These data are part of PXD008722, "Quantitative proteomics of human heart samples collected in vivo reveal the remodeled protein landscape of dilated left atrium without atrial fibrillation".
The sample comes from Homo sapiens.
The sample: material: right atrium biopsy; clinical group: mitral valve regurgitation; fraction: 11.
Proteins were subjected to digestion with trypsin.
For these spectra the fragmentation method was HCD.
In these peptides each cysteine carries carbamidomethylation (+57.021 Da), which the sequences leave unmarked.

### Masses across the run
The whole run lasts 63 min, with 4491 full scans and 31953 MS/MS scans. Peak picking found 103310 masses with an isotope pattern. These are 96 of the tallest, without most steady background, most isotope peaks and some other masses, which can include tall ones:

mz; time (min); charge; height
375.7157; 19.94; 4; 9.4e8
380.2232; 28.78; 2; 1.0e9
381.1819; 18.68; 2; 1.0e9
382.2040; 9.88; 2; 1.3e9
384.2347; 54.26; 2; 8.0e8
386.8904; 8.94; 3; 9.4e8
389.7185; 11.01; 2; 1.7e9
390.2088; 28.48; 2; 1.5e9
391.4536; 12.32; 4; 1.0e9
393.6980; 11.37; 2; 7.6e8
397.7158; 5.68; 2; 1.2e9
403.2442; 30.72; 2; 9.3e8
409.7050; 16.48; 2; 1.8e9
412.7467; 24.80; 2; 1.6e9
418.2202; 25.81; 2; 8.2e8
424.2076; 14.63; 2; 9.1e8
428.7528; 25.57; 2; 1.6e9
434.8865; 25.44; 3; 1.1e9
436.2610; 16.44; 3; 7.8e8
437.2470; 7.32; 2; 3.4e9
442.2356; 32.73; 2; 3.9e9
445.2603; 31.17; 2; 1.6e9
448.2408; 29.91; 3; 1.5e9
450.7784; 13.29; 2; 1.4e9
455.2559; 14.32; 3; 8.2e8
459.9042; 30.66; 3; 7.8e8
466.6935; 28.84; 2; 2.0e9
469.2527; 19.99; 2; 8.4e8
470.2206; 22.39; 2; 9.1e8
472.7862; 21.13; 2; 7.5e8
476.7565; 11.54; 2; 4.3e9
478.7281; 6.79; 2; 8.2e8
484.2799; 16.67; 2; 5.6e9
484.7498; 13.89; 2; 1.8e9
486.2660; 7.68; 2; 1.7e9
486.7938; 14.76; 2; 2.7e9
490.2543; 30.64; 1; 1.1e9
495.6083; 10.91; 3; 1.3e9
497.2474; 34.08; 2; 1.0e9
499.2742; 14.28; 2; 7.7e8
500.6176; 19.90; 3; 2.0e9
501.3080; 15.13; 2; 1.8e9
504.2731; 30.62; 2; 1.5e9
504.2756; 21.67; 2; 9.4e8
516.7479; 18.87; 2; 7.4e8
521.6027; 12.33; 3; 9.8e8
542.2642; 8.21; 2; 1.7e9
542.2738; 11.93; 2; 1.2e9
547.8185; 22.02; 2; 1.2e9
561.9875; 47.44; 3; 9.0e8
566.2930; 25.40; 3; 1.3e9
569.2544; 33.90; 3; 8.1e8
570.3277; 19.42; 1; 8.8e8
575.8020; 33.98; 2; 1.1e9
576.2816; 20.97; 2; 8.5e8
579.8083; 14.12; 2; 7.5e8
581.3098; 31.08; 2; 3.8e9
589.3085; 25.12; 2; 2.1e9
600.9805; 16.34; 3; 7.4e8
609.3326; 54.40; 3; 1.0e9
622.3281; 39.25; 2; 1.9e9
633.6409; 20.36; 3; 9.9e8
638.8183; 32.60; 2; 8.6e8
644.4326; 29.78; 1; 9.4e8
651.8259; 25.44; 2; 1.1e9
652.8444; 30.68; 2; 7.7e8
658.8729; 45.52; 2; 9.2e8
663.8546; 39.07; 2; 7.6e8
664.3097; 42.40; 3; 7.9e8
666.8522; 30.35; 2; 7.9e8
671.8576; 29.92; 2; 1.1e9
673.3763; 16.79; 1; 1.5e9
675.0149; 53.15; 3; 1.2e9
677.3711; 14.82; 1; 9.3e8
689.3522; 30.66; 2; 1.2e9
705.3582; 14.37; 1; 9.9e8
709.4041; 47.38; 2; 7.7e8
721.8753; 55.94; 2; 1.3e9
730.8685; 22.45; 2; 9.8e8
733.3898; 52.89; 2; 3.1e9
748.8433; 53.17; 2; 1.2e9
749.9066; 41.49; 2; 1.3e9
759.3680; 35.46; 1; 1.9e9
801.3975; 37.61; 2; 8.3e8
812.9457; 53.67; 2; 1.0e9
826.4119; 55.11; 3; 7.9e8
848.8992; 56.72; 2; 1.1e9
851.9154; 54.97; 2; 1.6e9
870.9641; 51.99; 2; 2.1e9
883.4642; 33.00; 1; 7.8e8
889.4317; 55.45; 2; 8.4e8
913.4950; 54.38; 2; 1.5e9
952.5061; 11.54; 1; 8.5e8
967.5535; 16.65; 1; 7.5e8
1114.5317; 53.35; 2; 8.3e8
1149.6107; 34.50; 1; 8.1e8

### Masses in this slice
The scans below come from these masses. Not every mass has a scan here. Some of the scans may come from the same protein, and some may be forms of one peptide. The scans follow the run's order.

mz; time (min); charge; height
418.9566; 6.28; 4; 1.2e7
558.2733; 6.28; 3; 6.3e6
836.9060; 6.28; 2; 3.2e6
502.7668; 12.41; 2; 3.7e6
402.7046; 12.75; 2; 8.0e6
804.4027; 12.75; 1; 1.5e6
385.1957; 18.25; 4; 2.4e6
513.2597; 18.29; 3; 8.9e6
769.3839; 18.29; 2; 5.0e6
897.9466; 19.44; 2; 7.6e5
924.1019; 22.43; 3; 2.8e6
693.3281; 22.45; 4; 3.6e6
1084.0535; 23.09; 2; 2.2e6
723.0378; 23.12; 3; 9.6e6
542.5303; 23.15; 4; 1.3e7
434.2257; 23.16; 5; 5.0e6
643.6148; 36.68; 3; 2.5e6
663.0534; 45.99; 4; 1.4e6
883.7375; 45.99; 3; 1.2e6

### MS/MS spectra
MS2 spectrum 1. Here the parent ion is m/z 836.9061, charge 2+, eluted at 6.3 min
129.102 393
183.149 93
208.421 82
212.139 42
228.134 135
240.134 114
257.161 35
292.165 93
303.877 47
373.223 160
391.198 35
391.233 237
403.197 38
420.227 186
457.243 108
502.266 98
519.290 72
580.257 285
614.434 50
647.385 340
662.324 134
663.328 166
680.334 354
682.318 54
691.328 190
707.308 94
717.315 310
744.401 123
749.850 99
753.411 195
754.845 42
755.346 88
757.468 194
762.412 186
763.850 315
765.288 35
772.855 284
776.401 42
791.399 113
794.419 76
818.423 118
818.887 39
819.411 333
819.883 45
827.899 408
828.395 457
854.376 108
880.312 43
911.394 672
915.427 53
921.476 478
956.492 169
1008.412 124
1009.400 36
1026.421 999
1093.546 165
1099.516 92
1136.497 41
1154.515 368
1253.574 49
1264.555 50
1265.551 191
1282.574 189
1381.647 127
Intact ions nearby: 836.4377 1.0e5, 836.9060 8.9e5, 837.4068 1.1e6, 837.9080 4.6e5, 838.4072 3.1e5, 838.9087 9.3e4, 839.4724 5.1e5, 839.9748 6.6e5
What it could be: {"KYVQKDGHHCCLK": "almost certain, 99%"}
Marked peaks:
y1-H2O	129.102
internal VQ	228.134
internal QK	257.161
b2	292.165
b3-H2O	373.223
internal YVQ	391.198
b3	391.233
y3-NH3	403.197
y3	420.227
b4-NH3	502.266
b4	519.290
y4	580.257
b5	647.385
y11-H2O++	682.318
y11++	691.328
b11++	707.308
y5	717.315
b6-H2O	744.401
b12-H2O++	754.845
b6	762.412
b12++	763.850
y12++	772.855
p-H2O++	827.899
p-NH3++	828.395
y6	854.376
y7	911.394
b8	956.492
y8-H2O	1008.412
y8-NH3	1009.400
y8	1026.421
b9	1093.546
y9-H2O	1136.497
y9	1154.515
b10	1253.574
y10-H2O	1264.555
y10-NH3	1265.551
y10	1282.574
y11	1381.647

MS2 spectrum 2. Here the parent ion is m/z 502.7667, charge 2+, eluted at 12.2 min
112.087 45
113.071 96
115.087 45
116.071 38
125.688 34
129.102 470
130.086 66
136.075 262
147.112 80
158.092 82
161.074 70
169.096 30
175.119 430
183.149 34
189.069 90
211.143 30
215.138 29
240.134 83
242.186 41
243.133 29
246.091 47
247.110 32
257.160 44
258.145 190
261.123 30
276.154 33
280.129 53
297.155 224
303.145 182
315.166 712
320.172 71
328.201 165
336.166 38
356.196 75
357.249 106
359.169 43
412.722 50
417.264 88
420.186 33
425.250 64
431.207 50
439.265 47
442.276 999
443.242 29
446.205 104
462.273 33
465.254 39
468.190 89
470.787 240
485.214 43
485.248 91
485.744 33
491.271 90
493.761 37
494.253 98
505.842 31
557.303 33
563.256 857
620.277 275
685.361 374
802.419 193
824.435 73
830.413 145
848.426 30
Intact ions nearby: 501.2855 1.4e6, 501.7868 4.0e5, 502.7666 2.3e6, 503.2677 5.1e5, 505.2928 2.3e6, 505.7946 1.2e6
What it could be: {"YRGADGPLR": "almost certain, 99%"}
Marked peaks:
immonium R-NH3	112.087
immonium Y	136.075
y1-NH3	158.092
y1	175.119
internal PL-CO	183.149
internal PL	211.143
b2-NH3	303.145
b2	320.172
b7++	359.169
y8-NH3++	412.722
y4-NH3	425.250
b4-NH3	431.207
y4	442.276
p-H2O++	493.761
p-NH3++	494.253
y5	557.303
b5	563.256
b6	620.277
y7	685.361
a8	802.419
y8-NH3	824.435
b8	830.413

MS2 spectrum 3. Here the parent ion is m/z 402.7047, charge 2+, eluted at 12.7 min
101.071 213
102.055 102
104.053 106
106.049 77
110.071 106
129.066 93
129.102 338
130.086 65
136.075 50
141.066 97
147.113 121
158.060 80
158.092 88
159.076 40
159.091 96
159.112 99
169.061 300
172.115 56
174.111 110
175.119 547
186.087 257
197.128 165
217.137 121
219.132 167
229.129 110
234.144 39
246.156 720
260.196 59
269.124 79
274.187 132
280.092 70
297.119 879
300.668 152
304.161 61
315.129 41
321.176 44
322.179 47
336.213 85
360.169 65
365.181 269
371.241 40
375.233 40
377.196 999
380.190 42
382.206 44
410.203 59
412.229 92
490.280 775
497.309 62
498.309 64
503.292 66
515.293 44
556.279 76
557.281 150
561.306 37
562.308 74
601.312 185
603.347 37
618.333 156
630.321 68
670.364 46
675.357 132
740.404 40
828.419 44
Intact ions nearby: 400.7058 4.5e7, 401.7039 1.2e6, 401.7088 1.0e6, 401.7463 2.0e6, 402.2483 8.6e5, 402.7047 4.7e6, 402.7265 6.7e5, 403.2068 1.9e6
What it could be: {"EGQLMAR": "almost certain, 99%"}
Marked peaks:
immonium Q	101.071
a1	102.055
immonium M	104.053
y1-NH3	158.092
a2	159.076
b2-H2O	169.061
y1	175.119
internal GQ	186.087
y2-NH3	229.129
y2	246.156
b3-H2O	297.119
b3	315.129
y3-NH3	360.169
y3	377.196
b4-H2O	410.203
y4	490.280
y5-NH3	601.312
y5	618.333
y6	675.357

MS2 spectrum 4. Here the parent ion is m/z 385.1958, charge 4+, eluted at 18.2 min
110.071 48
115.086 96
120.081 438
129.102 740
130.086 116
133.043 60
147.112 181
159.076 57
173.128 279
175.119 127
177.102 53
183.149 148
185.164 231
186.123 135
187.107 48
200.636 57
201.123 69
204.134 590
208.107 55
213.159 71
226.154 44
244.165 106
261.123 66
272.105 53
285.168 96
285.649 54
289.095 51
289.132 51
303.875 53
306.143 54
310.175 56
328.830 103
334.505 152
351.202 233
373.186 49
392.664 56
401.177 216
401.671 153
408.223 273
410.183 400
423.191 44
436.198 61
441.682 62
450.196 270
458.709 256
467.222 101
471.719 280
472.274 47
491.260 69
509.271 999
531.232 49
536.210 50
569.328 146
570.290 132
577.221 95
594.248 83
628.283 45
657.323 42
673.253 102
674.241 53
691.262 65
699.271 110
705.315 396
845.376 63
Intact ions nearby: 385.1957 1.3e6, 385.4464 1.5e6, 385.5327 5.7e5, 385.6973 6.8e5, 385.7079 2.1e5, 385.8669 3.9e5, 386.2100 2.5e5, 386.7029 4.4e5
What it could be: {"KCAGCKNPITGFGK": "almost certain, 99%"}
Marked peaks:
immonium F	120.081
y1-H2O	129.102
y1-NH3	130.086
immonium C(cam)	133.043
y1	147.112
internal TG	159.076
y2-H2O	186.123
y2-NH3	187.107
y2	204.134
b2-NH3	272.105
internal CAG	289.095
b2	289.132
b8+++	306.143
y3	351.202
b7-H2O++	401.177
b7-NH3++	401.671
y4	408.223
b7++	410.183
b8-NH3++	450.196
b8++	458.709
y9-H2O++	472.274
y5-H2O	491.260
y5	509.271
b5	577.221
b6	705.315

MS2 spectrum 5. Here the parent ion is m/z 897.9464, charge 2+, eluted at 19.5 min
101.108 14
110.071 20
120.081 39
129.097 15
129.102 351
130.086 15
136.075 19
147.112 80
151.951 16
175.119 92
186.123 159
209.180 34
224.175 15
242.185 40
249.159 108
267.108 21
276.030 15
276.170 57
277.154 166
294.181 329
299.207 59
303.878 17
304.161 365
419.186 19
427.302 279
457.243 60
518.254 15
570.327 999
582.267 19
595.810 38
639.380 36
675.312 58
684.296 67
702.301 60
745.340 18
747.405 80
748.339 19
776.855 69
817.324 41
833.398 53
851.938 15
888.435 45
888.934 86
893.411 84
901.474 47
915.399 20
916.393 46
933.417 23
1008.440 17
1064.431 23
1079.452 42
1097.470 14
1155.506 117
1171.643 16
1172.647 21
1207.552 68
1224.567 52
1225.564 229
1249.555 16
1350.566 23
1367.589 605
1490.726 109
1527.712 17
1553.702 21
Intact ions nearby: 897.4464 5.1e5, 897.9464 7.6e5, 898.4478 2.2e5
What it could be: {"KLGKPDFDCSKVDER as its M+1 isotope": "almost certain, 99%"}
Marked peaks:
a1	101.108
immonium F	120.081
y1	175.119
internal GK	186.123
b2-H2O	224.175
b2	242.185
b3	299.207
y2	304.161
y3	419.186
b4	427.302
y4	518.254
b6	639.380
y11++	684.296
y12++	748.339
y13++	776.855
y14++	833.398
p-H2O++	888.435
p-NH3++	888.934
y7	893.411
b8	901.474
y8	1008.440
y9	1155.506
y11-NH3	1350.566
y11	1367.589
b13	1490.726

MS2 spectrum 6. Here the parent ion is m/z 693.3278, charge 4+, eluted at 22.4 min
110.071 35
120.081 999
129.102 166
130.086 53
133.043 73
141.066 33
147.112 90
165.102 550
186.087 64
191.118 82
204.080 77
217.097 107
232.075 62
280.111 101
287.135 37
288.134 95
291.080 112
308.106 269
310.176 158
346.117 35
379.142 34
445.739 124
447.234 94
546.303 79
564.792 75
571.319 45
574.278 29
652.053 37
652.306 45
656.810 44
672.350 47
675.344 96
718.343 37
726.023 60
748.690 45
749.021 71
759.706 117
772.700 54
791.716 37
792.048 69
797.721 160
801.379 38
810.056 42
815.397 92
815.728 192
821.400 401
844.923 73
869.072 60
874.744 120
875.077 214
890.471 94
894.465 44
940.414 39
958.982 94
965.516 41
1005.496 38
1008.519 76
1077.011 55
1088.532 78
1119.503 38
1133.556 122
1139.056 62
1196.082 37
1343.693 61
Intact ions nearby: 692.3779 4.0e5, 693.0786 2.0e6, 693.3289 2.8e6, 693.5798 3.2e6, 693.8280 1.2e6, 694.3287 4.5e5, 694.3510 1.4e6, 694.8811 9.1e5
What it could be: {"FCANTCVECRKPIGADSKEVHYK as its M+1 isotope": "almost certain, 99%"}
Marked peaks:
immonium H	110.071
immonium F	120.081
y1-H2O	129.102
y1-NH3	130.086
immonium C(cam)	133.043
y1	147.112
internal AN	186.087
internal CA-CO	204.080
internal CA	232.075
a2	280.111
internal ANT	287.135
b2	308.106
y2	310.176
internal CAN	346.117
b3	379.142
y7++	445.739
y3	447.234
y4	546.303
internal ECRK	574.278
y12++	672.350
y5	675.344
y18+++	726.023
y19+++	759.706
y20+++	797.721
y21+++	821.400
y22+++	874.744
y22+++ iso1	875.077
y7	890.471
y15++	894.465
b16++	940.414
y16++	958.982
y8	1005.496
y17++	1008.519
y18++	1088.532
y10	1133.556
y19++	1139.056
y20++	1196.082
y12	1343.693

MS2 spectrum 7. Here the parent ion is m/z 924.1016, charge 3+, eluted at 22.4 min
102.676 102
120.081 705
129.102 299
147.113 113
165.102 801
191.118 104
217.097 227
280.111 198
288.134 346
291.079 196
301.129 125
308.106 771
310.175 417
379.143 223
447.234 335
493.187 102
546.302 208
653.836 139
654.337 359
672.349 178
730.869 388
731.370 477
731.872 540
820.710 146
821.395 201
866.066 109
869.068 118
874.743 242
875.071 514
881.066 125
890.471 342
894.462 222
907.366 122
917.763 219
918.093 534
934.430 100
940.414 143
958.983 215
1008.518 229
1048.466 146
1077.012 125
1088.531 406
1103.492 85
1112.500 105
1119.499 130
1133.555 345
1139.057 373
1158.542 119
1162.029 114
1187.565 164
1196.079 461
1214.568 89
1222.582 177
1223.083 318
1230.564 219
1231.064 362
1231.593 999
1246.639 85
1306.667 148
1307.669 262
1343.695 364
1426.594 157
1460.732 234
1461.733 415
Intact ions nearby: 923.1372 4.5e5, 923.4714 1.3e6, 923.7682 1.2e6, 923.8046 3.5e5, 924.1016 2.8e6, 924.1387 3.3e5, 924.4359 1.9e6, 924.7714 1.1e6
What it could be: {"FCANTCVECRKPIGADSKEVHYK as its M+1 isotope": "almost certain, 99%"}
Marked peaks:
immonium F	120.081
y1-H2O	129.102
y1	147.113
a2	280.111
internal HY	301.129
b2	308.106
y2	310.175
b3	379.143
y3	447.234
b4	493.187
y4	546.302
y12++	672.349
y21+++	821.395
y22+++	874.743
y22+++ iso1	875.071
y7	890.471
y15++	894.462
p-H2O+++	917.763
p-NH3+++	918.093
b16++	940.414
y16++	958.983
y17++	1008.518
y18++	1088.531
b19-H2O++	1103.492
b19++	1112.500
y10	1133.555
y19++	1139.057
b20++	1162.029
y20-NH3++	1187.565
y20++	1196.079
y21-H2O++	1222.582
y21-NH3++	1223.083
b21++	1230.564
b21++ iso1	1231.064
y21++	1231.593
y11	1246.639
y12	1343.695
b11	1426.594

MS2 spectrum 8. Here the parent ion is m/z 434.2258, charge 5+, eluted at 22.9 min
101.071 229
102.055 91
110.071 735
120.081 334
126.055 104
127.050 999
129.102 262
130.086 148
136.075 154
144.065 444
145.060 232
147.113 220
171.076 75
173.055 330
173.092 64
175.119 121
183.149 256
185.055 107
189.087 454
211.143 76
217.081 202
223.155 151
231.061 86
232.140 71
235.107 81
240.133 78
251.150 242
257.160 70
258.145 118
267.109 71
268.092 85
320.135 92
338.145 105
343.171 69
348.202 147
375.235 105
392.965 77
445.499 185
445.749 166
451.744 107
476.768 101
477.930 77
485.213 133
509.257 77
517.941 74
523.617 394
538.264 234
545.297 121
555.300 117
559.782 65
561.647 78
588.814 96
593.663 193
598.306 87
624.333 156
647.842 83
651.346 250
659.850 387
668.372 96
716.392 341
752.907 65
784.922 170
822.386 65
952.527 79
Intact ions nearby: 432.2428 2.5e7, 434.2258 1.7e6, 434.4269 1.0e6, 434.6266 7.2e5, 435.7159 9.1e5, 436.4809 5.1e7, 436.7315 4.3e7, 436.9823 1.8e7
What it could be: {"GDDTPLHLAASHGHRDIVQK": "almost certain, 99%"}
Marked peaks:
immonium Q	101.071
immonium H	110.071
y1-H2O	129.102
y1-NH3	130.086
a2	145.060
y1	147.113
b2	173.055
y2-H2O	257.160
y2-NH3	258.145
internal PLH	348.202
y8++	476.768
y13+++	477.930
y14+++	523.617
y9++	545.297
y10++	588.814
y16+++	593.663
y11++	624.333
y12++	659.850
y13++	716.392
y14++	784.922
y8	952.527

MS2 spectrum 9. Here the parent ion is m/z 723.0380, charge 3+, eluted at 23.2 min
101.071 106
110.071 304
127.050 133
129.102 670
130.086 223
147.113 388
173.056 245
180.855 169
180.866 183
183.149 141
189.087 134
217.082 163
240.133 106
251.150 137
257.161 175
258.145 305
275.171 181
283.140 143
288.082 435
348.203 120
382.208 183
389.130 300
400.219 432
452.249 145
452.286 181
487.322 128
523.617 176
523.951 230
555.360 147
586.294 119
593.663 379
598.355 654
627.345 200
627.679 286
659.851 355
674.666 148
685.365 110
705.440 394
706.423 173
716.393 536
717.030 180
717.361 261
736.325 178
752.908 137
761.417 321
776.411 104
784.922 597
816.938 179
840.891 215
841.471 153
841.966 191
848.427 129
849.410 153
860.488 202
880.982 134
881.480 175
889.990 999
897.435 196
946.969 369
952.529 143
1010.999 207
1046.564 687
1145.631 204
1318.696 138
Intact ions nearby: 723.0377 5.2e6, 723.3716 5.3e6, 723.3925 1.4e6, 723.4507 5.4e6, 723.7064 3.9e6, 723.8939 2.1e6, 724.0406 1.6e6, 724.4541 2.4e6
The same neutral mass as scan 8, at another charge and at about the same time. Recurring here: scan 8's b2, y1, y8, y12++, y13++ and y14++.
What it could be: {"GDDTPLHLAASHGHRDIVQK": "almost certain, 99%"}
Marked peaks:
immonium Q	101.071
immonium H	110.071
y1-H2O	129.102
y1-NH3	130.086
y1	147.113
b2	173.056
internal DT-CO	189.087
internal DT	217.082
internal LH	251.150
y2-H2O	257.161
y2-NH3	258.145
y2	275.171
b3	288.082
internal PLH	348.203
b4	389.130
y4	487.322
y17+++	627.345
y17+++ iso1	627.679
y12++	659.851
y13++	716.393
p-H2O+++	717.030
p-NH3+++	717.361
b7	736.325
y14-NH3++	776.411
y14++	784.922
b16++	840.891
y15++	841.471
y15++ iso1	841.966
b8	849.410
y16-H2O++	880.982
y16-NH3++	881.480
y16++	889.990
b17++	897.435
b18++	946.969
y8	952.529
b19++	1010.999
y12	1318.696
Looks chimeric with: GDKVWVYPPEKK [z=2] - b4 400.219, b5 586.294, y5 598.355, b6 685.365, y6 761.417, b7 848.427, y7 860.488, y8 1046.564, y9 1145.631

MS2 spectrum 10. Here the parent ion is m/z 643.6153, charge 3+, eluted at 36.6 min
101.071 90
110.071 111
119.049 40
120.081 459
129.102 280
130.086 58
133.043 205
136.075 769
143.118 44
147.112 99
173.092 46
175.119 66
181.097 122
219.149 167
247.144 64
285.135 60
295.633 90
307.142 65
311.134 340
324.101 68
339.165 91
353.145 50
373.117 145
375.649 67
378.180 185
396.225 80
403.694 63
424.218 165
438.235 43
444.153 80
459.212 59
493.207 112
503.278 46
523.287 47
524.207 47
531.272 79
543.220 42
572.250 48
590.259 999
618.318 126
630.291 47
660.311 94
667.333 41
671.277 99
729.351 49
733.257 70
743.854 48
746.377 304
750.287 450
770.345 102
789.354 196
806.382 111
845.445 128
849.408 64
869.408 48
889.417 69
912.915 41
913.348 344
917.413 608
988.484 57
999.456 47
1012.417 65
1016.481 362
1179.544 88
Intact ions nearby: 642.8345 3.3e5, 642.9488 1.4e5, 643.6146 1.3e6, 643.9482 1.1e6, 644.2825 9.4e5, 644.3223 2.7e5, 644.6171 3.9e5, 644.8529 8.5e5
What it could be: {"FVFHQ(+0.98)EQVYCPDCAK": "almost certain, 98%"}
Marked peaks:
immonium Q	101.071
immonium H	110.071
immonium F	120.081
y1-H2O	129.102
y1-NH3	130.086
immonium C(cam)	133.043
immonium Y	136.075
y1	147.112
a2	219.149
b2	247.144
internal FH	285.135
y5++	295.633
internal YC	324.101
internal CPD	373.117
y6++	375.649
y3	378.180
internal PDCA	444.153
b7++	459.212
y4	493.207
a4	503.278
internal HQ(+0.98)EQ	524.207
b4	531.272
internal FHQ(+0.98)E	543.220
y5-H2O	572.250
y5	590.259
b5	660.311
y6-NH3	733.257
y6	750.287
b6	789.354
a7	889.417
y7	913.348
b7	917.413
a8	988.484
b8-NH3	999.456
y8	1012.417
b8	1016.481
b9	1179.544

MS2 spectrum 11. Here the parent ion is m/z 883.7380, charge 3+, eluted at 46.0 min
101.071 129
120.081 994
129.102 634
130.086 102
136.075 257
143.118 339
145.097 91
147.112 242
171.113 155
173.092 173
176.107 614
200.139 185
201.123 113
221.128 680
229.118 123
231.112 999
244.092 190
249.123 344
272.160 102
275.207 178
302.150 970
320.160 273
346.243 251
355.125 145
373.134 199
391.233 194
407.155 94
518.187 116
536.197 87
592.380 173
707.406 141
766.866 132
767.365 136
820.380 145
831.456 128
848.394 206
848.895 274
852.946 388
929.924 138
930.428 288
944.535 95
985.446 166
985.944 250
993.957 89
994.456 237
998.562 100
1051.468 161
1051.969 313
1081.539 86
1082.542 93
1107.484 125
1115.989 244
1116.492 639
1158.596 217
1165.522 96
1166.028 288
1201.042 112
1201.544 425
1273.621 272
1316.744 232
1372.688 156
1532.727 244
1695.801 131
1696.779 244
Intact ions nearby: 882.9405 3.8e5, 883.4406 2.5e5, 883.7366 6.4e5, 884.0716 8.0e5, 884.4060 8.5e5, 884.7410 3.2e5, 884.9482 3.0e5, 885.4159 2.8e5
What it could be: {"FTAVEDQYYCVDCYKN(+0.98)FVAKK": "almost certain, 99%"}
Marked peaks:
immonium Q	101.071
immonium F	120.081
y1-H2O	129.102
y1-NH3	130.086
immonium Y	136.075
internal AV-CO	143.118
internal TA-CO	145.097
y1	147.112
internal AV	171.113
internal TA	173.092
internal AK	200.139
internal VE-CO	201.123
a2	221.128
internal VE	229.118
b2-H2O	231.112
internal DQ	244.092
b2	249.123
internal TAV	272.160
y2	275.207
b3-H2O	302.150
b3	320.160
y3	346.243
internal EDQ-H2O	355.125
internal EDQ	373.134
internal DQY	407.155
internal EDQY	536.197
y5	592.380
y6	707.406
y12++	766.866
y12++ iso1	767.365
y13++	848.394
y13++ iso1	848.895
y14++	929.924
y14++ iso1	930.428
y15-NH3++	985.446
y15-NH3++ iso1	985.944
y15++	993.957
y8	998.562
y16++	1051.468
y16++ iso1	1051.969
y17-NH3++	1107.484
y17++	1115.989
y17++ iso1	1116.492
y9	1158.596
y18++	1165.522
y19++	1201.042
y10	1273.621
y11	1372.688
y12	1532.727

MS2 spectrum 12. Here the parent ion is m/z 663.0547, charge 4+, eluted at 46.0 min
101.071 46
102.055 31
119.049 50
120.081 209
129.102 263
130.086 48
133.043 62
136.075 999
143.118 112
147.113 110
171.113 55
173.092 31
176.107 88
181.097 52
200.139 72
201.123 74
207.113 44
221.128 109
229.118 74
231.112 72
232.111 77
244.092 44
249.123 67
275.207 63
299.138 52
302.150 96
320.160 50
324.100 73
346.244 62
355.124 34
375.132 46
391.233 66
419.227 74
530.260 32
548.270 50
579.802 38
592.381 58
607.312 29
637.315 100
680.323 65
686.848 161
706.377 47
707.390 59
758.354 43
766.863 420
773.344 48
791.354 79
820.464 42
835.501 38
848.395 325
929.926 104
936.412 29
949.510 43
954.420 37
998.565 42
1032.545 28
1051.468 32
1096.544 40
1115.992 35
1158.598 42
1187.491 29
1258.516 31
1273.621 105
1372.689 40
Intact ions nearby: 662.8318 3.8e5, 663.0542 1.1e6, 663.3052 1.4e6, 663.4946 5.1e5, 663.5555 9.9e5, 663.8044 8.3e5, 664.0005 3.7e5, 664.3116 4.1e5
The same neutral mass as scan 11, at another charge and at about the same time. Shared peaks include that scan's y9, y10, y11, y12++, y13++, y14++, y16++ and y17++.
What it could be: {"FTAVEDQYYCVDCYKN(+0.98)FVAKK": "almost certain, 98%"}
Marked peaks:
immonium Q	101.071
immonium E	102.055
immonium F	120.081
y1-H2O	129.102
y1-NH3	130.086
immonium C(cam)	133.043
immonium Y	136.075
internal AV-CO	143.118
y1	147.113
internal AV	171.113
internal TA	173.092
internal AK	200.139
internal VE-CO	201.123
a2	221.128
internal VE	229.118
b2-H2O	231.112
internal DQ	244.092
b2	249.123
y2	275.207
b3-H2O	302.150
b3	320.160
internal YC	324.100
y3	346.244
internal CVD	375.132
a4	391.233
b4	419.227
b5-H2O	530.260
b5	548.270
y9++	579.802
y5	592.381
y10++	637.315
y11++	686.848
y12-NH3++	758.354
y12++	766.863
b7-H2O	773.344
b7	791.354
y7	835.501
y13++	848.395
y14++	929.926
b8-H2O	936.412
b8	954.420
y8	998.565
y16++	1051.468
y17++	1115.992
y9	1158.598
y10	1273.621
y11	1372.689

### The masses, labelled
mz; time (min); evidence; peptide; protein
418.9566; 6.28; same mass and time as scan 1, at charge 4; KYVQKDGHHCCLK; FHL1 (or a close relative)
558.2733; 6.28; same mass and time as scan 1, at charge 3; KYVQKDGHHCCLK; FHL1 (or a close relative)
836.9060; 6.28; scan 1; KYVQKDGHHCCLK; FHL1 (or a close relative)
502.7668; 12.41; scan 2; YRGADGPLR; CHDH
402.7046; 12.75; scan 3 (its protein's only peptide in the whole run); EGQLMAR; POGLUT3 (rests on one peptide)
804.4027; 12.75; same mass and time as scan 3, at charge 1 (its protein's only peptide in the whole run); EGQLMAR; POGLUT3 (rests on one peptide)
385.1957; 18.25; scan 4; KCAGCKNPITGFGK; FHL1 (or a close relative)
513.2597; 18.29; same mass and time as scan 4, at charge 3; KCAGCKNPITGFGK; FHL1 (or a close relative)
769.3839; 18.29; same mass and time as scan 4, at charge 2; KCAGCKNPITGFGK; FHL1 (or a close relative)
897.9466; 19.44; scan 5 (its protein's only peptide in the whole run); KLGKPDFDCSKVDER as its M+1 isotope; GFER (rests on one peptide)
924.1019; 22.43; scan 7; FCANTCVECRKPIGADSKEVHYK as its M+1 isotope; FHL1 (or a close relative)
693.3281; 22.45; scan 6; FCANTCVECRKPIGADSKEVHYK as its M+1 isotope; FHL1 (or a close relative)
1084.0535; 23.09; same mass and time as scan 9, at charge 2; GDDTPLHLAASHGHRDIVQK; ILK
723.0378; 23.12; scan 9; GDDTPLHLAASHGHRDIVQK; ILK
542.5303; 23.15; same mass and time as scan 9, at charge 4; GDDTPLHLAASHGHRDIVQK; ILK
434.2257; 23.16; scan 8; GDDTPLHLAASHGHRDIVQK; ILK
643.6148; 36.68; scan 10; FVFHQ(+0.98)EQVYCPDCAK; FHL1 (or a close relative)
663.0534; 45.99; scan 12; FTAVEDQYYCVDCYKN(+0.98)FVAKK; FHL1 (or a close relative)
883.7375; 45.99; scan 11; FTAVEDQYYCVDCYKN(+0.98)FVAKK; FHL1 (or a close relative)

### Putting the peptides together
- Scans 1, 4, 6, 7, 10, 11 and 12: 5 peptides of Isoform 5 of Four and a half LIM domains protein 1 (FHL1, Q13642-5). These scans cover residues 34-46, 51-73, 216-249 and 280-294 of its 296 residues. Each could also come from a close relative.